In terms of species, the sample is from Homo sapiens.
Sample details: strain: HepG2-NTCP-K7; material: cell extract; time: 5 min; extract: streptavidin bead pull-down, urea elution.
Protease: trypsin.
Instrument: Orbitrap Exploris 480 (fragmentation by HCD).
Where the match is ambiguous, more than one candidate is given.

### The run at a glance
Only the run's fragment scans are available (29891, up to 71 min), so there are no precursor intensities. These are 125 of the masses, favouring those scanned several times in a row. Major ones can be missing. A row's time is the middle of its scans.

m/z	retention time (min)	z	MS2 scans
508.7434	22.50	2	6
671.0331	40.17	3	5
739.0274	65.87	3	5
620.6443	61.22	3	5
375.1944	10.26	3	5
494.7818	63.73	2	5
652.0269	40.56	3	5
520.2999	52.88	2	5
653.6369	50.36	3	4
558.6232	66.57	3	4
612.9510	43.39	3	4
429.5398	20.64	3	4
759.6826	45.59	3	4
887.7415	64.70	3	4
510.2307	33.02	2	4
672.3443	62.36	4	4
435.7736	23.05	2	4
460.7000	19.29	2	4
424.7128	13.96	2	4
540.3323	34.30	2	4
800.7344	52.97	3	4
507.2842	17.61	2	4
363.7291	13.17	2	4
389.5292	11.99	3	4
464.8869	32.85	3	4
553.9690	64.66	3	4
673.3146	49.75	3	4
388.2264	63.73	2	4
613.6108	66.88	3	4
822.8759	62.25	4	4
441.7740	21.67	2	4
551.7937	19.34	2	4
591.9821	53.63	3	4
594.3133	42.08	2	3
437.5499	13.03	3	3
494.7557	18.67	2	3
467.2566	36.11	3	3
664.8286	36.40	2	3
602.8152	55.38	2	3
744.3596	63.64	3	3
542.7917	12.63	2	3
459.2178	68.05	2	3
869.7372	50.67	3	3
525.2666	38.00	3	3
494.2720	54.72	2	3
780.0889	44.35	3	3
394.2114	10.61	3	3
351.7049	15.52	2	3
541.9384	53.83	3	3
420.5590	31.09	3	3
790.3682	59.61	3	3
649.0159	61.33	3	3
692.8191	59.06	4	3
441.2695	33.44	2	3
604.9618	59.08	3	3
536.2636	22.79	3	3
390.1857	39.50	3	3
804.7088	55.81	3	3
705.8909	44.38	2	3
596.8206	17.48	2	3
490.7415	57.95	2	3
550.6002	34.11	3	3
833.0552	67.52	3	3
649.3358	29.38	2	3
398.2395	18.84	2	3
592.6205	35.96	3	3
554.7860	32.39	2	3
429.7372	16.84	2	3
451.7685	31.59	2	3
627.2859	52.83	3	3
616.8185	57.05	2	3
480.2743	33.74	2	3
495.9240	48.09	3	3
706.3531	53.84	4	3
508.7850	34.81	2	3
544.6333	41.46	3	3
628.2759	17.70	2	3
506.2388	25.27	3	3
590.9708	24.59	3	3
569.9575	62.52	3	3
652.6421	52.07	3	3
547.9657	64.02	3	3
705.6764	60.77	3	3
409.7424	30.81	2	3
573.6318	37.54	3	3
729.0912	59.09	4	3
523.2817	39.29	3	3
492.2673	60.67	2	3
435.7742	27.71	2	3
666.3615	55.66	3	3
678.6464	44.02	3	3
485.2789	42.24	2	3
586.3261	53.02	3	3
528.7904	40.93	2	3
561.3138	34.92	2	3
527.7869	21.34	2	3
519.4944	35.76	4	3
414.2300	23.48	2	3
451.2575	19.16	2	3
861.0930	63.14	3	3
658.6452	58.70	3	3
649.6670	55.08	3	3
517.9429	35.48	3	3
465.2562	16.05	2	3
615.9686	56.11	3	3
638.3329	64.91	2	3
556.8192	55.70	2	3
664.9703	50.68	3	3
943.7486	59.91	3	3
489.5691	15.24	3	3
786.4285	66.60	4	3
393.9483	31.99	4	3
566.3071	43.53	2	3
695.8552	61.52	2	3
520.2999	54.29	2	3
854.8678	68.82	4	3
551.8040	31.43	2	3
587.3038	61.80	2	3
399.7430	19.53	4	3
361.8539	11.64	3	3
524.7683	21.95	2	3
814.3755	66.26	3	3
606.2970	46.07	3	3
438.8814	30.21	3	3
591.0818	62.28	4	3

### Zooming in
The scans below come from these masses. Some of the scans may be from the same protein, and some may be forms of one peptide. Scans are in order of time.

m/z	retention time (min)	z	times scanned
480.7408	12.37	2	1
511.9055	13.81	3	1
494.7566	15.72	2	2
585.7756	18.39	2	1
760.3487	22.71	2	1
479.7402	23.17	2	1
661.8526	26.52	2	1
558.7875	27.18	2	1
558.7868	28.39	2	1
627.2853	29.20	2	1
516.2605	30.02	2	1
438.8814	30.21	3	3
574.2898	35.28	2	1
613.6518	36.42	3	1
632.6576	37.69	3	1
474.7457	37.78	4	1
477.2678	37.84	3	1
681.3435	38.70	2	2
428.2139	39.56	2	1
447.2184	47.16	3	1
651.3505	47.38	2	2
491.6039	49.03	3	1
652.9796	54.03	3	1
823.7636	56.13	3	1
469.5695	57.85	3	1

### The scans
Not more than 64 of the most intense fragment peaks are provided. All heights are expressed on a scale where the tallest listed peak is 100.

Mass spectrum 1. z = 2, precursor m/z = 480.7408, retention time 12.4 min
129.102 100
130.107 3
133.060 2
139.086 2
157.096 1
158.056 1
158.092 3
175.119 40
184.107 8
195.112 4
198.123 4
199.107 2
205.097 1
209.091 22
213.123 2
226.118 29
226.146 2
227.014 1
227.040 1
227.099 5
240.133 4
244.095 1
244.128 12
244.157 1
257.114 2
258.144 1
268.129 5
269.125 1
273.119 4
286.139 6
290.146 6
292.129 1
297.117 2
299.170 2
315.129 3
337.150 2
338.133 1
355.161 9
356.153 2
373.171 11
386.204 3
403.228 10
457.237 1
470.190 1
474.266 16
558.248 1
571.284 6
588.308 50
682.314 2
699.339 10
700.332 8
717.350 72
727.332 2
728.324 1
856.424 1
Best match: DKENAIDR 50%; DKENALDR 50%
Source protein: Tropomyosin alpha-1 chain (TPM1, P09493) (or a close relative)
Identified fragments, taking the likeliest candidate: y6 = 717.350, y5 = 588.308, y1 = 175.119, b2-18 = 226.118, y4 = 474.266, b2 = 244.128, b3 = 373.171, y3 = 403.228, y6-18 = 699.339, b3-18 = 355.161, y2 = 290.146, y5-17 = 571.284, b2-17 = 227.099, int(KE-18) = 240.133, y2-17 = 273.119, y1-17 = 158.092, int(ENA) = 315.129, y3-17 = 386.204, int(ENA-18) = 297.117, int(NAI) = 299.170, b5 = 558.248, y4-17 = 457.237, int(KE) = 258.144, b4-17 = 470.190

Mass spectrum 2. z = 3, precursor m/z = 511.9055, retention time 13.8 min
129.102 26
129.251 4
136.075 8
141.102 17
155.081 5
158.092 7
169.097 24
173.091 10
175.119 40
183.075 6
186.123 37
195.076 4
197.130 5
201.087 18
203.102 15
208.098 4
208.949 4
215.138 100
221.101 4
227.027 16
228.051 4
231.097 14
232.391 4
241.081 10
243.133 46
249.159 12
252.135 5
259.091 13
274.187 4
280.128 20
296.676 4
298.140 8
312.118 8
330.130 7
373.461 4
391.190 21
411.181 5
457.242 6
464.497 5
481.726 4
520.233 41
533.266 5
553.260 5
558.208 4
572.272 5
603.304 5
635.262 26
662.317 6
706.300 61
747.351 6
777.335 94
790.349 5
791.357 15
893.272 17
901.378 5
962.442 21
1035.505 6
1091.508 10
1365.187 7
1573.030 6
Best match: LEEAEK[Carbamidomethyl]AADESER 80%; [Carbamidomethyl]-LEEAEKAADESER 5%; none of these 15%
Source protein: Tropomyosin alpha-1 chain (TPM1, P09493) (or a close relative)
Identified fragments, taking the likeliest candidate: a2 = 215.138, y7 = 777.335, y6 = 706.300, b2 = 243.133, y4 = 520.233, y1 = 175.119, y5 = 635.262, y8 = 962.442, y3 = 391.190, int(EA) = 201.087, int(EE-28) = 231.097, int(EE) = 259.091, int(EA-28) = 173.091, int(EE-18) = 241.081, y9 = 1091.508, int(EEA-18) = 312.118, int(EEA) = 330.130, y1-17 = 158.092, int(AEK[Carbamidomethyl]A) = 457.242, int(EA-18) = 183.075, y8^2 = 481.726

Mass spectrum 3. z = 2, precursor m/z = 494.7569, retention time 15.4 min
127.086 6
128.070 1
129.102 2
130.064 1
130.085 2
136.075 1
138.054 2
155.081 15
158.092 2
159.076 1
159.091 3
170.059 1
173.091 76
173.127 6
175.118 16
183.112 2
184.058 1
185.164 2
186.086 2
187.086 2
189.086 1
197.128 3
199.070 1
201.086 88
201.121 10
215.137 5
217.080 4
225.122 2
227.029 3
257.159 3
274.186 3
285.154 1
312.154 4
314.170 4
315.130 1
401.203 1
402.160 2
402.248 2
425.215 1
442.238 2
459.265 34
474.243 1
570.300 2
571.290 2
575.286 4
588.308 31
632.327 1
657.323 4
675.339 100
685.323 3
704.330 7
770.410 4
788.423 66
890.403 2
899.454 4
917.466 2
Best match: AELSEGQVR 99%
Source protein: a variant or close relative of Tropomyosin alpha-1 chain (TPM1, P09493)
Identified fragments: y6 = 675.339, b2 = 201.086, a2 = 173.091, y7 = 788.423, y4 = 459.265, y5 = 588.308, y1 = 175.118, int(LS) = 201.121, int(LS-28) = 173.127, b3 = 314.170, int(SE) = 217.080, y6-18 = 657.323, y7-18 = 770.410, y8-18 = 899.454, y2 = 274.186, y2-17 = 257.159, y5-18 = 570.300, y8 = 917.466, int(SEGQ) = 402.160, int(GQ) = 186.086, int(LS-18) = 183.112, y3 = 402.248, y1-17 = 158.092, y4-17 = 442.238, int(SE-28) = 189.086, int(SE-18) = 199.070, int(GQV) = 285.154, b4 = 401.203, int(EGQ) = 315.130

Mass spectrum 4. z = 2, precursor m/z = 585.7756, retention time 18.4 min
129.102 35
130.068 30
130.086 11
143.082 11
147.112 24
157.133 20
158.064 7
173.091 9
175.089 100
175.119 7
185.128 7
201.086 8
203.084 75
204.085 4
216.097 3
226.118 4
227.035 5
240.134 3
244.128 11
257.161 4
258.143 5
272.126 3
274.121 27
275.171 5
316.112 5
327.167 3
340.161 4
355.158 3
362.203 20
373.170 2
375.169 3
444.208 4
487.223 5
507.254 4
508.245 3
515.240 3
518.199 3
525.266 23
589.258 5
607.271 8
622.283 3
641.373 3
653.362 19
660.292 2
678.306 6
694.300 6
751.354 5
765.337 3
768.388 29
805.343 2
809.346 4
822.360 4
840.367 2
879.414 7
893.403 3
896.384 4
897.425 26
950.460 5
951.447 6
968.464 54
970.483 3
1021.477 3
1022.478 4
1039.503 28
Best match: MAAEDKYSQK 99%
Source protein: a variant or close relative of Tropomyosin alpha-1 chain (TPM1, P09493)
Identified fragments: a2 = 175.089, b2 = 203.084, y8 = 968.464, y1-18 = 129.102, y6 = 768.388, y9 = 1039.503, b3 = 274.121, y7 = 897.425, y1 = 147.112, y4 = 525.266, y3 = 362.203, y5 = 653.362, int(DK) = 244.128, y1-17 = 130.086, int(AA) = 143.082, int(AE-28) = 173.091, int(AE) = 201.086, y7-18 = 879.414, y8-17 = 951.447, y6-17 = 751.354, int(AED) = 316.112, y2-17 = 258.143, y8-18 = 950.460, y2 = 275.171, y9-17 = 1022.478, int(AEDK) = 444.208, b8 = 896.384, y4-18 = 507.254, b7 = 809.346, y2-18 = 257.161, int(AAE) = 272.126, int(SQ) = 216.097, int(EDK-18) = 355.158, y4-17 = 508.245, int(EDK) = 373.170

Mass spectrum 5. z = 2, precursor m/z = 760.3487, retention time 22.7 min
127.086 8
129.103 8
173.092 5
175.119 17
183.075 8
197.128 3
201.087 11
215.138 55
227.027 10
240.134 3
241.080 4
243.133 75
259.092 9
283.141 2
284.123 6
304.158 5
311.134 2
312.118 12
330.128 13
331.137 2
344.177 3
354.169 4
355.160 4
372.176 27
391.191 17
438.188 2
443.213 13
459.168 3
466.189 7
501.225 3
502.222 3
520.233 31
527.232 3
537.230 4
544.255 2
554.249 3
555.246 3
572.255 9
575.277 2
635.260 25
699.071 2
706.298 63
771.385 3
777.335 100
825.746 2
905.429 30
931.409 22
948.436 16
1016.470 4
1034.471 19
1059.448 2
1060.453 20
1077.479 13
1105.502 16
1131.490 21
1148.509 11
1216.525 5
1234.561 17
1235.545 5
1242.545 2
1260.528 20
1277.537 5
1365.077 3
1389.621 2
Best match: LEEAEK[Carbamyl]AADESER 90%
Source protein: Tropomyosin alpha-1 chain (TPM1, P09493) (or a close relative)
Identified fragments: y7 = 777.335, b2 = 243.133, y6 = 706.298, a2 = 215.138, y4 = 520.233, b3 = 372.176, y5 = 635.260, y8-17 = 931.409, y10-17 = 1131.490, y11-17 = 1260.528, y9-17 = 1060.453, y3 = 391.191, y1 = 175.119, y8 = 948.436, y9 = 1077.479, b4 = 443.213, int(EEA) = 330.128, int(EEA-18) = 312.118, int(EA) = 201.087, y10 = 1148.509, int(EE) = 259.092, b5 = 572.255, int(EA-18) = 183.075, y2 = 304.158, b11 = 1216.525, int(EA-28) = 173.092, b3-18 = 354.169, int(EE-18) = 241.080, int(EAEK[Carbamyl]) = 501.225, y4-18 = 502.222, a3 = 344.177, int(EEAE) = 459.168, b5-18 = 554.249

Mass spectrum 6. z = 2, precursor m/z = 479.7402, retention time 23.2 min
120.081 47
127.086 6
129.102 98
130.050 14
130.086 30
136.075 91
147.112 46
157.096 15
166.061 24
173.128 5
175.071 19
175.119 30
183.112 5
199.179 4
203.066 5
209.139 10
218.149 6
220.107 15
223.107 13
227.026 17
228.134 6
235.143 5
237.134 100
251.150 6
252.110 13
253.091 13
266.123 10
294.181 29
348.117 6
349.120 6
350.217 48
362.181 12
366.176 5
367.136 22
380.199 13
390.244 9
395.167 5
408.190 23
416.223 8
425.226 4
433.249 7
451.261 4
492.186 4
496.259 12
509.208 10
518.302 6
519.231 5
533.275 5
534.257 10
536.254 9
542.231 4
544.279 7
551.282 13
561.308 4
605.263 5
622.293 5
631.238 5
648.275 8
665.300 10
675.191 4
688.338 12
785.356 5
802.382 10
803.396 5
Best match: [Carbamyl]-LNHQEFK 90%
Source protein: Spectrin alpha chain, non-erythrocytic 1 (SPTAN1, Q13813)
Identified fragments: a1 = 129.102, Imm-F = 120.081, y1 = 147.112, y1-17 = 130.086, y2 = 294.181, b1 = 157.096, a3 = 380.199, y4 = 551.282, y5 = 688.338, int(NHQE) = 509.208, b5 = 665.300, y6 = 802.382, y4-17 = 534.257, b4 = 536.254, b5-17 = 648.275, y6-17 = 785.356, b4-17 = 519.231, y4-18 = 533.275, int(HQE) = 395.167, int(HQEF) = 542.231

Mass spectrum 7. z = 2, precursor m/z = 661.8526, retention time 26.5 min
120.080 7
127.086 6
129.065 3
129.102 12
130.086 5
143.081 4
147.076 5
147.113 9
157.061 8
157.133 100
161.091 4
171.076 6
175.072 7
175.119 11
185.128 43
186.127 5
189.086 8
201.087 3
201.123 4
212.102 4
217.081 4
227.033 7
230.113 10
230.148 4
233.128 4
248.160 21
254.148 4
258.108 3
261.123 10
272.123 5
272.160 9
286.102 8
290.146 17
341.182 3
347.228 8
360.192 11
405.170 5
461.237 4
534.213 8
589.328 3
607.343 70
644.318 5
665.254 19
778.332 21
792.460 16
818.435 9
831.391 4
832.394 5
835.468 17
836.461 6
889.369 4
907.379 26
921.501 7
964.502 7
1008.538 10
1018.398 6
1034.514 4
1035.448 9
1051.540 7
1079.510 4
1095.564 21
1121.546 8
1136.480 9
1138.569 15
Best match: ALSSEGK[Carbamyl]PYVTK 90%
Source protein: Spectrin alpha chain, non-erythrocytic 1 (SPTAN1, Q13813)
Identified fragments: a2 = 157.133, y5 = 607.343, b2 = 185.128, y2 = 248.160, y7 = 835.468, y10 = 1138.569, y1-18 = 129.102, int(PYV) = 360.192, int(PY) = 261.123, y1 = 147.113, b3 = 272.160, y7-17 = 818.435, y3 = 347.228, y10-17 = 1121.546, int(SE-28) = 189.086, int(SS-18) = 157.061, y8 = 964.502, int(SS) = 175.072, y9 = 1051.540, int(SS-28) = 147.076, y1-17 = 130.086, y9-17 = 1034.514, int(PYVT) = 461.237, int(LS) = 201.123, b3-18 = 254.148, int(PY-28) = 233.128, y2-18 = 230.148, int(SE) = 217.081, y5-18 = 589.328, b4-18 = 341.182

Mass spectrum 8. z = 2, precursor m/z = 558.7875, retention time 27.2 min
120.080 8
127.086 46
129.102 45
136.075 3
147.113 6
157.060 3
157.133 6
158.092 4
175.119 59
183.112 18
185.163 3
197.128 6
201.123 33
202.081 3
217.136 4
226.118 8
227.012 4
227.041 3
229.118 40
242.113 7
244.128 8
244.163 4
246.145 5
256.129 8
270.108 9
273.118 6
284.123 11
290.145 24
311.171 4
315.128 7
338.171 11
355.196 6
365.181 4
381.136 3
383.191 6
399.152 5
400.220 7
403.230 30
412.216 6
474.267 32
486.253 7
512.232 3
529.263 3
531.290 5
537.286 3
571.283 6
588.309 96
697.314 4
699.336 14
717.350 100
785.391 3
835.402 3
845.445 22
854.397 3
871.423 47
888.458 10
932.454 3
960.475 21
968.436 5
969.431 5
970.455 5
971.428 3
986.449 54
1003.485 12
Best match: LDK[Carbamyl]ENAIDR 40%; LDK[Carbamyl]ENALDR 40%; [Carbamyl]-LDKENAIDR 10%
Source protein: Tropomyosin alpha-1 chain (TPM1, P09493) (or a close relative)
Identified fragments, taking the likeliest candidate: y6 = 717.350, y5 = 588.309, y1 = 175.119, y8-17 = 986.449, y7-17 = 871.423, b2 = 229.118, a2 = 201.123, y4 = 474.267, y3 = 403.230, y2 = 290.145, y6-18 = 699.336, y8 = 1003.485, y7 = 888.458, b4-18^2 = 256.129, b3 = 400.220, int(ENA) = 315.128, y5-17 = 571.283, b3-17 = 383.191, y2-17 = 273.118, b6-17 = 697.314, y1-17 = 158.092, b4 = 529.263, b4-17 = 512.232

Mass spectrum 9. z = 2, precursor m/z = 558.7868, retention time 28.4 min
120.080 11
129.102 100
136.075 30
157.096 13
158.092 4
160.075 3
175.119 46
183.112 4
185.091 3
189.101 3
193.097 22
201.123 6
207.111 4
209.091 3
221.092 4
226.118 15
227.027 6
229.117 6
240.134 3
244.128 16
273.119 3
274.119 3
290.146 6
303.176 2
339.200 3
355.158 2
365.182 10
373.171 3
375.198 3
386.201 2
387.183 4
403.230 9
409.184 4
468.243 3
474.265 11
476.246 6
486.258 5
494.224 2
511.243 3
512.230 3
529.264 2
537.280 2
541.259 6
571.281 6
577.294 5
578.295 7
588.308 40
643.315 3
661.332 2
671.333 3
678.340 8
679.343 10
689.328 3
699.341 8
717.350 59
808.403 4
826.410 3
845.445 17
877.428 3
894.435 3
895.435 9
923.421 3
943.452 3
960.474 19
Best match: [Carbamyl]-LDKENAIDR 45%; [Carbamyl]-LDKENALDR 45%
Source protein: Tropomyosin alpha-1 chain (TPM1, P09493) (or a close relative)
Identified fragments, taking the likeliest candidate: a1 = 129.102, y6 = 717.350, y1 = 175.119, y5 = 588.308, y8 = 960.474, y7 = 845.445, a2 = 244.128, b1 = 157.096, y4 = 474.265, y3 = 403.230, y6-18 = 699.341, y5-17 = 571.281, int(ID-28) = 201.123, y2 = 290.146, int(ID) = 229.117, y1-17 = 158.092, b4-17 = 512.230, y8-17 = 943.452, y2-17 = 273.119, int(DKE) = 373.171, y3-17 = 386.201, int(DKE-18) = 355.158, b4 = 529.264

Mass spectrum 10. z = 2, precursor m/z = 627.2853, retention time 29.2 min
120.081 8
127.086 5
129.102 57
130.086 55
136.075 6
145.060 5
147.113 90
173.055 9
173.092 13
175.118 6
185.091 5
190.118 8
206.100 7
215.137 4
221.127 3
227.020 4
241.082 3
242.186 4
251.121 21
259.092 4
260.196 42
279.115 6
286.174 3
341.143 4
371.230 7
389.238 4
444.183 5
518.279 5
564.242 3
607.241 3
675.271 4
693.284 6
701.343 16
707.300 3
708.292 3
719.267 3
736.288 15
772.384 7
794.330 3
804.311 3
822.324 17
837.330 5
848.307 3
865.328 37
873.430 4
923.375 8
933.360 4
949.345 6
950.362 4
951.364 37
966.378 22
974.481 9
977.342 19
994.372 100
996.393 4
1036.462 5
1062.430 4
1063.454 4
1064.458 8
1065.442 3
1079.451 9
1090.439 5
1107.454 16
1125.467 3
Best match: [Carbamyl]-EDRYEEEIK 85%; none of these 15%
Source protein: Tropomyosin alpha-1 chain (TPM1, P09493)
Identified fragments: b7 = 994.372, y1 = 147.113, y1-18 = 129.102, y1-17 = 130.086, y2 = 260.196, b6 = 865.328, a7 = 966.378, b7-17 = 977.342, b8 = 1107.454, b5 = 736.288, b1 = 173.055, y3-18 = 371.230, Imm-Y = 136.075, a1 = 145.060, b3 = 444.183, b8-17 = 1090.439, y4 = 518.279, a6 = 837.330, y2-18 = 242.186, int(EE) = 259.092, y3 = 389.238, b5-17 = 719.267, b6-17 = 848.307, b4 = 607.241, int(DRYE) = 564.242, int(EE-18) = 241.082, a5 = 708.292

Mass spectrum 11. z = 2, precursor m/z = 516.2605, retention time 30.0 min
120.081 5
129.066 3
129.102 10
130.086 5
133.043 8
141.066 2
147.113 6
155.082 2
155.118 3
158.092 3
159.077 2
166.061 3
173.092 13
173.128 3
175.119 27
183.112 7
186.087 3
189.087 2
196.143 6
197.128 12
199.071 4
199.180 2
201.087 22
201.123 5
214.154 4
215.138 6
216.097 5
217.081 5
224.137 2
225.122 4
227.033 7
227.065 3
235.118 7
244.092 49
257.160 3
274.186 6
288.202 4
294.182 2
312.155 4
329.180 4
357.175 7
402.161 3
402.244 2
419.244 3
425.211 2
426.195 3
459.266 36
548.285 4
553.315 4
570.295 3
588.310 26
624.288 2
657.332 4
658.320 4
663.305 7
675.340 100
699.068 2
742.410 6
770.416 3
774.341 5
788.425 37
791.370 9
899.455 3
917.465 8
Against scan 3, the neutral mass is about 43.01 Da heavier. Shared peaks include that scan's y1, y2, y3, y4, y5, y6, y7 and y8. Shifted by that mass: that scan's b2 to 244.092, b3 to 357.175.
Best match: [Carbamyl]-AELSEGQVR 85%; none of these 15%
Source protein: a variant or close relative of Tropomyosin alpha-1 chain (TPM1, P09493)
Identified fragments: y6 = 675.340, b2 = 244.092, y7 = 788.425, y4 = 459.266, y1 = 175.119, y5 = 588.310, y8 = 917.465, int(LS-18) = 183.112, b3 = 357.175, y2 = 274.186, a2 = 216.097, int(SE) = 217.081, int(LS) = 201.123, a3 = 329.180, y6-18 = 657.332, int(SE-18) = 199.071, y6-17 = 658.320, y8-18 = 899.455, y2-17 = 257.160, int(LS-28) = 173.128, y7-18 = 770.416, y1-17 = 158.092, int(SEGQ) = 402.161, b4-18 = 426.195, int(GQ) = 186.087, y5-18 = 570.295, int(SE-28) = 189.087, y3 = 402.244

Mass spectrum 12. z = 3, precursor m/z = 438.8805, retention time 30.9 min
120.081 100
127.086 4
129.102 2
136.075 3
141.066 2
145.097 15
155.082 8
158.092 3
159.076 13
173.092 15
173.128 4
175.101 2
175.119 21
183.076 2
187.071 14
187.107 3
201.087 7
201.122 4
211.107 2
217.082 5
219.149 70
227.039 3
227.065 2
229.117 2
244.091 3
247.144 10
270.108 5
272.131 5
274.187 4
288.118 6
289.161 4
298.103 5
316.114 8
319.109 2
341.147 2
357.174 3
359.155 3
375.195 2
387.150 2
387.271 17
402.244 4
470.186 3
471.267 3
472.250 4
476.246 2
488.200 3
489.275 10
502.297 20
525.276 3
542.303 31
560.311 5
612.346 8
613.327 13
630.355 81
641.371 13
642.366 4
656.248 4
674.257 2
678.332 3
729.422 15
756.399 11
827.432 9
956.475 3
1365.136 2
Best match: not identified

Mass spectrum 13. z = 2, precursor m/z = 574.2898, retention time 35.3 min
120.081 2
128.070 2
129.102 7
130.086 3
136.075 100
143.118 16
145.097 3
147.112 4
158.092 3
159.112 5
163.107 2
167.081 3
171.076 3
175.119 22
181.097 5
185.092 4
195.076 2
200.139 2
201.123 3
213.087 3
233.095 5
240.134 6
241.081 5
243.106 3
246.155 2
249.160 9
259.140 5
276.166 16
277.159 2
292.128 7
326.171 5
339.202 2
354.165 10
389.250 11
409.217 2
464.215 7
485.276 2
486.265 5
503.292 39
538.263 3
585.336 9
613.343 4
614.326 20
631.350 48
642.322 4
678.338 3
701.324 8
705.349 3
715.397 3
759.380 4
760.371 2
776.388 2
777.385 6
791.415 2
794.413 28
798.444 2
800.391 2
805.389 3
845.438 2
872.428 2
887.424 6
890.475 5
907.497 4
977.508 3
Best match: EE[Dehydrated]LYQNLTR 45%; E[Dehydrated]ELYQNLTR 45%
Source protein: Spectrin alpha chain, non-erythrocytic 1 (SPTAN1, Q13813)
Identified fragments, taking the likeliest candidate: Imm-Y = 136.075, y5 = 631.350, y4 = 503.292, y6 = 794.413, y1 = 175.119, y5-17 = 614.326, y2 = 276.166, y3 = 389.250, b3 = 354.165, int(YQ) = 292.128, y6-17 = 777.385, a3 = 326.171, y4-17 = 486.265, y7-17 = 890.475, b2 = 241.081, y2-17 = 259.140, y5-18 = 613.343, y7 = 907.497, a2 = 213.087, int(QN) = 243.106, y1-17 = 158.092

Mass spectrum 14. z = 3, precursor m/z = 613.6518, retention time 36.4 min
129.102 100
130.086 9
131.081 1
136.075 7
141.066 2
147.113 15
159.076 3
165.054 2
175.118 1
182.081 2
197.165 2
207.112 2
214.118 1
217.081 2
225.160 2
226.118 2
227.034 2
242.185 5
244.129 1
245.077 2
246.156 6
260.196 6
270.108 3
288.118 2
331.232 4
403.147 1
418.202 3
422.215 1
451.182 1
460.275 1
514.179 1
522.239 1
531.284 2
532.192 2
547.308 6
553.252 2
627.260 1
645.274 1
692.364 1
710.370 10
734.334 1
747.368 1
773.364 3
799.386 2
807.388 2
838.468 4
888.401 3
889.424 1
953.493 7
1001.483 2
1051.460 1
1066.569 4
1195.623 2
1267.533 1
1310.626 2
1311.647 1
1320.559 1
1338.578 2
Best match: LKGTEDELDKYSEALK 99%
Source protein: Tropomyosin alpha-1 chain (TPM1, P09493) (or a close relative)
Identified fragments: y1-18 = 129.102, y1 = 147.113, y6 = 710.370, y1-17 = 130.086, y8 = 953.493, Imm-Y = 136.075, y2 = 260.196, y5 = 547.308, b2 = 242.185, y7 = 838.468, y3 = 331.232, y9 = 1066.569, int(GTE-18) = 270.108, b7 = 773.364, int(GTE) = 288.118, b2-17 = 225.160, y14^2 = 799.386, y10 = 1195.623, b9 = 1001.483, int(YSEA) = 451.182, int(GTED) = 403.147, y6-18 = 692.364, y4 = 460.275

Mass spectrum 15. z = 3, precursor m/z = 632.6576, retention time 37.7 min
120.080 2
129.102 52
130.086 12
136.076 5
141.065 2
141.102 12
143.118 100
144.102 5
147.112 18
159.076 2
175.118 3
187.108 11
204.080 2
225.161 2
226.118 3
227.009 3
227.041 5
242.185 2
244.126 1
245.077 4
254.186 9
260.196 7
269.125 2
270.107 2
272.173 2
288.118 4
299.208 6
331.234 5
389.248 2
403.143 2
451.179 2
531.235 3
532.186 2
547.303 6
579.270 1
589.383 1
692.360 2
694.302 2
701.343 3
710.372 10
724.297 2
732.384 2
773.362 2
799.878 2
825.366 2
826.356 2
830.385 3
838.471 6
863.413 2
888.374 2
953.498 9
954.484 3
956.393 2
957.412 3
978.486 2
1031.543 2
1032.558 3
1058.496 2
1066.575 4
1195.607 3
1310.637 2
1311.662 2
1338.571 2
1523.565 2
Relative to scan 14, the neutral mass is about 57.02 Da heavier. The peaks in common include that scan's y2, y3, y5, y6, y7, y8, y9 and y10. Shifted by that mass: scan 14's b2 to 299.208, b7 to 830.385, b9 to 1058.496.
Best match: [Carbamidomethyl]-LKGTEDELDKYSEALK 70%; none of these 30%
Source protein: Tropomyosin alpha-1 chain (TPM1, P09493) (or a close relative), if the peptide is right
Identified fragments: a1 = 143.118, y1-18 = 129.102, y1 = 147.112, y1-17 = 130.086, b2-18^2 = 141.102, y6 = 710.372, y8 = 953.498, y2 = 260.196, y7 = 838.471, b2 = 299.208, y5 = 547.303, y3 = 331.234, Imm-Y = 136.076, y9 = 1066.575, int(GTE) = 288.118, int(ED) = 245.077, b7 = 830.385, y10 = 1195.607, b6 = 701.343, int(GT-18) = 141.065, y11 = 1310.637, y6-18 = 692.360, int(GTE-18) = 270.107, int(YSEA) = 451.179, b9 = 1058.496, y2-18 = 242.185, int(GTED) = 403.143, int(GT) = 159.076, int(DK) = 244.126

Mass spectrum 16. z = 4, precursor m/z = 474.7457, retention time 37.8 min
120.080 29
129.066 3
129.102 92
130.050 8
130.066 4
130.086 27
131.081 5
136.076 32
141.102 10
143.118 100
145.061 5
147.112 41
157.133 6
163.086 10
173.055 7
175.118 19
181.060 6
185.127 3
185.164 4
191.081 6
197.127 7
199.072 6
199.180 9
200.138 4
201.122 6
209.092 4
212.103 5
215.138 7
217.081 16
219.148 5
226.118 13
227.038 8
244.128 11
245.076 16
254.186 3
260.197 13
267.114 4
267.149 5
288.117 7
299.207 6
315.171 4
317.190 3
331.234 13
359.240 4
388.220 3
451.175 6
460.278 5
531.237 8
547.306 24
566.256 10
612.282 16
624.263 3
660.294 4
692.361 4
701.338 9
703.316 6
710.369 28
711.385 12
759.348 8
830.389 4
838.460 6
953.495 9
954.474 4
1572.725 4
Against scan 14, this peptide measures about 57.02 Da heavier. Shared peaks include scan 14's y1, y2, y3, y4, y5, y6, y7 and y8. Moved by the same mass: scan 14's b2 to 299.207, b7 to 830.389.
Best match: [Carbamidomethyl]-LKGTEDELDKYSEALK 65%; LK[Carbamidomethyl]GTEDELDKYSEALK 5%; none of these 30%
Source protein: Tropomyosin alpha-1 chain (TPM1, P09493) (or a close relative), if the peptide is right
Identified fragments, taking the likeliest candidate: a1 = 143.118, y1-18 = 129.102, y1 = 147.112, Imm-Y = 136.076, y6 = 710.369, y1-17 = 130.086, y5 = 547.306, int(ED) = 245.076, int(SE) = 217.081, y3 = 331.234, y2 = 260.197, int(DK) = 244.128, b2-18^2 = 141.102, b6 = 701.338, y8 = 953.495, int(GTE) = 288.117, b2 = 299.207, int(AL-28) = 157.133, y7 = 838.460, int(SE-18) = 199.072, y4 = 460.278, b7 = 830.389, y6-18 = 692.361, int(AL) = 185.127

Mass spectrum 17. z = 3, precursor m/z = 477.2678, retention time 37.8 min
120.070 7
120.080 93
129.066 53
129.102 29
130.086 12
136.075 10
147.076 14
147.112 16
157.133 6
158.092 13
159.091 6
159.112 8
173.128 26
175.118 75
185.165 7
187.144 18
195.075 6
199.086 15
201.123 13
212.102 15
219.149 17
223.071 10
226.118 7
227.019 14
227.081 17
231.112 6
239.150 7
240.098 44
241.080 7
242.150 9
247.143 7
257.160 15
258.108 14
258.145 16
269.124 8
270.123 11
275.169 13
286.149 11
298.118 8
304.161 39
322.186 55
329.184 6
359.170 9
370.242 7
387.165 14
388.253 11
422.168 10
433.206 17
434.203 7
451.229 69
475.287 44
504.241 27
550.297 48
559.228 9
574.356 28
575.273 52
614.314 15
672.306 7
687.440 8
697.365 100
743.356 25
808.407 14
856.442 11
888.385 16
Best match: KQLEDELVSLQK 99%
Source protein: Tropomyosin alpha-1 chain (TPM1, P09493)
Identified fragments: b2-18^2 = 120.080, y4 = 475.287, y1-18 = 129.102, y5 = 574.356, b6 = 743.356, y1 = 147.112, y2-17 = 258.145, b5 = 614.314, b2 = 257.160, y2 = 275.169, y1-17 = 130.086, b7 = 856.442, y3 = 388.253, y6 = 687.440, b2-18 = 239.150, b3 = 370.242, int(SLQ) = 329.184

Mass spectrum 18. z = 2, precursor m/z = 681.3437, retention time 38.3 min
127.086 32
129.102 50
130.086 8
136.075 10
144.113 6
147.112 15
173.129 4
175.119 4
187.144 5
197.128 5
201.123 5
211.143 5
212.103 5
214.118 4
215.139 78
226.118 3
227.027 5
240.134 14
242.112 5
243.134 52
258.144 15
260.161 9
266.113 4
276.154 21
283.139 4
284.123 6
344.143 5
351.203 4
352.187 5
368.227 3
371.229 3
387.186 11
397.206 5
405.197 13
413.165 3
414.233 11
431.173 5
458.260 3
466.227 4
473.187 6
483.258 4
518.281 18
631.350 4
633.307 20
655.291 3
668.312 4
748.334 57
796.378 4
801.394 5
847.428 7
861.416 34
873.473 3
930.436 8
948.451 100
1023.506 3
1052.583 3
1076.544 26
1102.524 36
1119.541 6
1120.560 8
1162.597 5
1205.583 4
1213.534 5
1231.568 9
Best match: LEK[Carbamyl]SIDDLEEK 85%; none of these 15%
Source protein: a variant or close relative of Tropomyosin alpha-1 chain (TPM1, P09493)
Identified fragments: y8 = 948.451, a2 = 215.139, y6 = 748.334, b2 = 243.134, y1-18 = 129.102, y9-17 = 1102.524, y7 = 861.416, y2 = 276.154, y5 = 633.307, y4 = 518.281, y2-18 = 258.144, y1 = 147.112, y3 = 405.197, b3 = 414.233, y3-18 = 387.186, y10-17 = 1231.568, y8-18 = 930.436, y1-17 = 130.086, y9 = 1119.541, int(DDLE) = 473.187, b3-17 = 397.206, int(SIDD) = 431.173, int(IDD) = 344.143, int(SI) = 201.123, int(SI-28) = 173.129, b4-18 = 483.258

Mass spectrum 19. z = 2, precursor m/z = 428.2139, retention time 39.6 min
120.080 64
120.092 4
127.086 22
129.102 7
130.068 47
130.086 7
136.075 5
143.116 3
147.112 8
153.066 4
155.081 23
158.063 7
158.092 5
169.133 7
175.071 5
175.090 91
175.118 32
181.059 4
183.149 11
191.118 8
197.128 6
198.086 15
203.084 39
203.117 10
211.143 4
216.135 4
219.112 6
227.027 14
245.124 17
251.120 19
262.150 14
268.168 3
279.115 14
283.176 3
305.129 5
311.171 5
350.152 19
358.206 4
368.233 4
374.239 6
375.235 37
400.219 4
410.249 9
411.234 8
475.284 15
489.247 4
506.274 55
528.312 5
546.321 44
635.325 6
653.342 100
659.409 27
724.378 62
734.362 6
Best match: MAFMISR 99%
Source protein: Spectrin alpha chain, non-erythrocytic 1 (SPTAN1, Q13813)
Identified fragments: y5 = 653.342, a2 = 175.090, Imm-F = 120.080, y6 = 724.378, y4 = 506.274, b2 = 203.084, y3 = 375.235, y1 = 175.118, b3 = 350.152, int(FM-28) = 251.120, y2-17 = 245.124, y2 = 262.150, int(FM) = 279.115, int(AF-28) = 191.118, int(AF) = 219.112, y5-18 = 635.325, y1-17 = 158.092, y4-17 = 489.247, y3-17 = 358.206

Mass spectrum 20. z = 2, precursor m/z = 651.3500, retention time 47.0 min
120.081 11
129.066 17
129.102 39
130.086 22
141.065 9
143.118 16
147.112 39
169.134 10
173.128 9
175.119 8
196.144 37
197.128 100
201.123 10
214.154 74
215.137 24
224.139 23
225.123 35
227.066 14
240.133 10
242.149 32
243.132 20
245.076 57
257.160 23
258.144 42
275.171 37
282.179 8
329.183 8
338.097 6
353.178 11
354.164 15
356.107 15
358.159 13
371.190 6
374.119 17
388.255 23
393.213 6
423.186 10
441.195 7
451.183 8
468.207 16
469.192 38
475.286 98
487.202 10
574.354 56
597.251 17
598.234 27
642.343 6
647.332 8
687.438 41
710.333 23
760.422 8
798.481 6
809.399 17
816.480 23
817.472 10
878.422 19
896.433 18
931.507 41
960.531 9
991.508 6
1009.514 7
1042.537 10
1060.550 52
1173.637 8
Relative to scan 17, this peptide measures about 128.10 Da lighter. The peaks in common include scan 17's y1, y2, y3, y4, y5 and y6. Moved by the same mass: that scan's b3 to 242.149 (b2 here).
Best match: QLEDELVSLQK 99%
Source protein: Tropomyosin alpha-1 chain (TPM1, P09493)
Identified fragments: y4 = 475.286, a2 = 214.154, int(ED) = 245.076, y5 = 574.354, y9 = 1060.550, y2-17 = 258.144, y6 = 687.438, y8 = 931.507, y1-18 = 129.102, y1 = 147.112, b4-17 = 469.192, y2 = 275.171, b2-17 = 225.123, b2 = 242.149, b5-17 = 598.234, int(LE-28) = 215.137, y3 = 388.255, b2-18 = 224.139, y7 = 816.480, y2-18 = 257.160, b6-18 = 710.333, y1-17 = 130.086, int(LE) = 243.132, b8-18 = 896.433, b5-18 = 597.251, b7-18 = 809.399, int(EDE) = 374.119, b4-18 = 468.207, int(EDE-18) = 356.107, b3-17 = 354.164, int(ED-18) = 227.066, int(LED) = 358.159, b3-18 = 353.178, y9-18 = 1042.537, int(SL) = 201.123, int(LEDE) = 487.202, int(SL-28) = 173.128, y10 = 1173.637, int(SLQ) = 329.183, b9-18 = 1009.514, precursor-18^2 = 642.343, b3 = 371.190

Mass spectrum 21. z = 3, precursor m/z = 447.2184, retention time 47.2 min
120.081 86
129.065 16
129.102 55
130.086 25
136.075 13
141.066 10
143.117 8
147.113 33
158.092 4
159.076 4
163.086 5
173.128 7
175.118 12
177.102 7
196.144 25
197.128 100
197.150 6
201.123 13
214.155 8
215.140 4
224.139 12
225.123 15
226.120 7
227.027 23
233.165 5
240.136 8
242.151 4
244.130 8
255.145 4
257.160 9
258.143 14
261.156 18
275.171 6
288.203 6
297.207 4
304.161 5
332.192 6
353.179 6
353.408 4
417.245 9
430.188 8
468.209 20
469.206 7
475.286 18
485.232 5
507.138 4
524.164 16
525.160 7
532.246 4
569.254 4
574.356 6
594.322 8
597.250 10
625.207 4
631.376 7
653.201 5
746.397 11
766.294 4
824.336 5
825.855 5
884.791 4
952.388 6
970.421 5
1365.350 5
Against scan 20, the neutral mass is about 37.95 Da heavier. Shared peaks include scan 20's b2, y1, y2, y4 and y5.
Best match: QLEDELVSLQK with a calcium ion in place of two protons (+37.947 Da) (unlocalised) 90%
Source protein: Tropomyosin alpha-1 chain (TPM1, P09493)
Identified fragments: y1-18 = 129.102, y1 = 147.113, y1-17 = 130.086, y4 = 475.286, b4 = 524.164, b2-17 = 225.123, y2-17 = 258.143, b2-18 = 224.139, y2-18 = 257.160, a2 = 214.155, y2 = 275.171, b3-18 = 353.179, y5 = 574.356, b8 = 952.388, y8^2 = 485.232, b5 = 653.201, b2 = 242.151, b6 = 766.294, b4-17 = 507.138

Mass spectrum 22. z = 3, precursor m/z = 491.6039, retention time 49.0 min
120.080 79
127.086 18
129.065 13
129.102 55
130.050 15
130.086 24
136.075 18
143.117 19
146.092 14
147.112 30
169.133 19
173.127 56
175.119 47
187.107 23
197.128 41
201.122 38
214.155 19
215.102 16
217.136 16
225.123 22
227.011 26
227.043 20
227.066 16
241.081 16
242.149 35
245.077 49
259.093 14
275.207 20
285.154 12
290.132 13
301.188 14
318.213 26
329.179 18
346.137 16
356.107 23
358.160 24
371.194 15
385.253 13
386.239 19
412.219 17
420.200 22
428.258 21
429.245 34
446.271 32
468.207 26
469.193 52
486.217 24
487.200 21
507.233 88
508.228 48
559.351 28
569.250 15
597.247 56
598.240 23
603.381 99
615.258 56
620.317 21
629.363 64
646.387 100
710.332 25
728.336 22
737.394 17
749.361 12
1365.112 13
Relative to scan 20, the neutral mass is about 171.10 Da heavier. Shared peaks include scan 20's b2, b3 and y1. Moved by the same mass: that scan's y2 to 446.271 (y3 here), y3 to 559.351 (y4 here), y4 to 646.387 (y5 here).
Best match: QLEDELVSLQK[Carbamyl]K 90%
Source protein: Tropomyosin alpha-1 chain (TPM1, P09493)
Identified fragments: y5 = 646.387, y5-17 = 629.363, b5 = 615.258, b5-18 = 597.247, y1-18 = 129.102, b4-17 = 469.193, b2 = 242.149, y3-17 = 429.245, y3 = 446.271, y1 = 147.112, y4 = 559.351, b4-18 = 468.207, y2 = 318.213, b6-18 = 710.332, int(LED) = 358.160, b4 = 486.217, y1-17 = 130.086, b5-17 = 598.240, b6 = 728.336, b2-17 = 225.123, int(LEDE) = 487.200, y3-18 = 428.258, a2 = 214.155, int(SLQ) = 329.179, b3 = 371.194, y2-17 = 301.188

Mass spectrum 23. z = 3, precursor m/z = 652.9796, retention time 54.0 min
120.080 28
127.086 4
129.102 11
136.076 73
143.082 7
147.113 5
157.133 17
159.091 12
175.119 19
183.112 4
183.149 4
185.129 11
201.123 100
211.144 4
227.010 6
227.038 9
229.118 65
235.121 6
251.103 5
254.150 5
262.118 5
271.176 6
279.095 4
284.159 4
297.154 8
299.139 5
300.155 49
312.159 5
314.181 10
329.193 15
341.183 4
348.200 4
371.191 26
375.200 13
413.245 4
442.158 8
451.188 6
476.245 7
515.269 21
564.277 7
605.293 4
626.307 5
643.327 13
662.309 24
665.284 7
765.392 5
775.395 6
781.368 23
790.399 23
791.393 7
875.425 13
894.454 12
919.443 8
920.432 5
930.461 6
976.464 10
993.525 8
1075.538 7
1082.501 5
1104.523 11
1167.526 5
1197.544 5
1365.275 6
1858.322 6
Best match: IPHTDPVDYEFQWGPR 99%
Source protein: Non-structural maintenance of chromosomes element 3 homolog (NSMCE3, Q96MG7)
Identified fragments: Imm-Y = 136.076, Imm-F = 120.080, y6 = 790.399, y4 = 515.269, y1 = 175.119, y3 = 329.193, y5 = 643.327, b8 = 875.425, Imm-W = 159.091, y7 = 919.443, b5 = 564.277, b10 = 1167.526, y8 = 1082.501, y9 = 1197.544, y5-17 = 626.307, a2 = 183.149, b3 = 348.200, b2 = 211.144

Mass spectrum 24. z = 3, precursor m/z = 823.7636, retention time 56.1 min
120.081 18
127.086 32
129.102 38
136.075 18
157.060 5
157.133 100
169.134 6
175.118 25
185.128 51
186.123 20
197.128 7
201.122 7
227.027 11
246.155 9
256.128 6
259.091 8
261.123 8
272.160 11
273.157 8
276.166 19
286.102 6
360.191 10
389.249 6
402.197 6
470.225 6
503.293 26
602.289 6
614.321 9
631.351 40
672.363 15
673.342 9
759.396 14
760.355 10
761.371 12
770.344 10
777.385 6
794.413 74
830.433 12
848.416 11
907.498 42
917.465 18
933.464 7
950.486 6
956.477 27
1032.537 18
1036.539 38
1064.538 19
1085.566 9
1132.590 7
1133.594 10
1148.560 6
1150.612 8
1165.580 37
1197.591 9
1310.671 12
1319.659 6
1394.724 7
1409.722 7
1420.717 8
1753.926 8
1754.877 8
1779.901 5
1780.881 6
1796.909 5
Best match: ALSSEGKPYVTK[Carbamyl]EELYQNLTR 90%
Source protein: Spectrin alpha chain, non-erythrocytic 1 (SPTAN1, Q13813)
Identified fragments: a2 = 157.133, y6 = 794.413, b2 = 185.128, y7 = 907.498, y5 = 631.351, y8 = 1036.539, y9 = 1165.580, y4 = 503.293, y1 = 175.118, y3-18^2 = 186.123, y2 = 276.166, Imm-Y = 136.075, b10 = 1032.537, b3 = 272.160, int(PYV) = 360.191, y5-17 = 614.321, int(EE) = 259.091, int(PY) = 261.123, y11-17 = 1420.717, int(TK[Carbamyl]) = 273.157, int(LS) = 201.122, b9 = 933.464, y3 = 389.249, int(TK[Carbamyl]E) = 402.197, y9-17 = 1148.560, b5-18 = 470.225, y10-17 = 1319.659, y6-17 = 777.385, y14-17 = 1779.901, y14 = 1796.909

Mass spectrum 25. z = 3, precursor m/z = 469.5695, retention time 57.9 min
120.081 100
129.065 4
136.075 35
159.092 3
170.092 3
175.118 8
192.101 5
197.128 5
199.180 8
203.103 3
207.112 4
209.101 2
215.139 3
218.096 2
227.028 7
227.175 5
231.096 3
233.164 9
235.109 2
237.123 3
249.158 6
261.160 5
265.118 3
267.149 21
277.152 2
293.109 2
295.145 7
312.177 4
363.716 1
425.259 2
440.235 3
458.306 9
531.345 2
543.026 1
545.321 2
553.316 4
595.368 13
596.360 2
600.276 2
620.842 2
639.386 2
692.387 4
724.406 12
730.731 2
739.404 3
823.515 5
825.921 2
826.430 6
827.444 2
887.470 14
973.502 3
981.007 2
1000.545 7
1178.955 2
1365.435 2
Best match: AGASFFSWIQHR 99%
Source protein: Melanoma-associated antigen D4 (MAGED4, Q96JG8)
Identified fragments: Imm-F = 120.081, y1 = 175.118, y6 = 826.430, b2 = 129.065, y2 = 312.177, y4 = 553.316, y5 = 739.404, Imm-W = 159.092, y3 = 440.235, y7 = 973.502
Apparently also in the isolation window: FFILYEHGLLR, charge 3, m/z 469.93; its peaks: b2 = 295.145, y4 = 458.306, y5 = 595.368, y6 = 724.406, y7 = 887.470

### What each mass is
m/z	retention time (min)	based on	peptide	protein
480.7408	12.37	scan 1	DKENAIDR (I or L uncertain)	TPM1 (or a close relative)
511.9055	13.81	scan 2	LEEAEK[Carbamidomethyl]AADESER (site uncertain)	TPM1 (or a close relative)
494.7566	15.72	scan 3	AELSEGQVR	a variant or close relative of TPM1
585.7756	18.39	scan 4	MAAEDKYSQK	a variant or close relative of TPM1
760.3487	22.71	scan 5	LEEAEK[Carbamyl]AADESER	TPM1 (or a close relative)
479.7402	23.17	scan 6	[Carbamyl]-LNHQEFK	SPTAN1
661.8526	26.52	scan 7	ALSSEGK[Carbamyl]PYVTK	SPTAN1
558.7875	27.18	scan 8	LDK[Carbamyl]ENAIDR (site uncertain)	TPM1 (or a close relative)
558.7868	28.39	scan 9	[Carbamyl]-LDKENAIDR (I or L uncertain)	TPM1 (or a close relative)
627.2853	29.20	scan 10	[Carbamyl]-EDRYEEEIK	TPM1
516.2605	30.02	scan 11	[Carbamyl]-AELSEGQVR	a variant or close relative of TPM1
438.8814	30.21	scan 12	not assigned	-
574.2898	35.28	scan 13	EE[Dehydrated]LYQNLTR (site uncertain)	SPTAN1
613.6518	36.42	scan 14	LKGTEDELDKYSEALK	TPM1 (or a close relative)
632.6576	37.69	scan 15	[Carbamidomethyl]-LKGTEDELDKYSEALK (uncertain)	TPM1 (or a close relative), if the peptide is right
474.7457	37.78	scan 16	[Carbamidomethyl]-LKGTEDELDKYSEALK (uncertain)	TPM1 (or a close relative), if the peptide is right
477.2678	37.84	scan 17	KQLEDELVSLQK	TPM1
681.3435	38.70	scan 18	LEK[Carbamyl]SIDDLEEK	a variant or close relative of TPM1
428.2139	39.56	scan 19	MAFMISR	SPTAN1
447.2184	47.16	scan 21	QLEDELVSLQK + a calcium ion in place of two protons (+37.947 Da) (site open)	TPM1
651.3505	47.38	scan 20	QLEDELVSLQK	TPM1
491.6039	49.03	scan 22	QLEDELVSLQK[Carbamyl]K	TPM1
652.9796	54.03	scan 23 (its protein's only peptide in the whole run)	IPHTDPVDYEFQWGPR	NSMCE3 (rests on one peptide)
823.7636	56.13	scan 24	ALSSEGKPYVTK[Carbamyl]EELYQNLTR	SPTAN1
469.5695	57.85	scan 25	AGASFFSWIQHR	MAGED4

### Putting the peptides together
- Scans 1, 2, 3, 4, 5, 8, 9, 10, 11, 14, 17, 18, 20, 21 and 22: 11 peptides of Tropomyosin alpha-1 chain (TPM1, P09493) or of its close relatives. Scans 15 and 16 may belong here too.
- Scans 6, 7, 13, 19 and 24: 5 peptides of Spectrin alpha chain, non-erythrocytic 1 (SPTAN1, Q13813). These scans cover residues 2343-2349, 2392-2398 and 2415-2435 of its 2472 residues.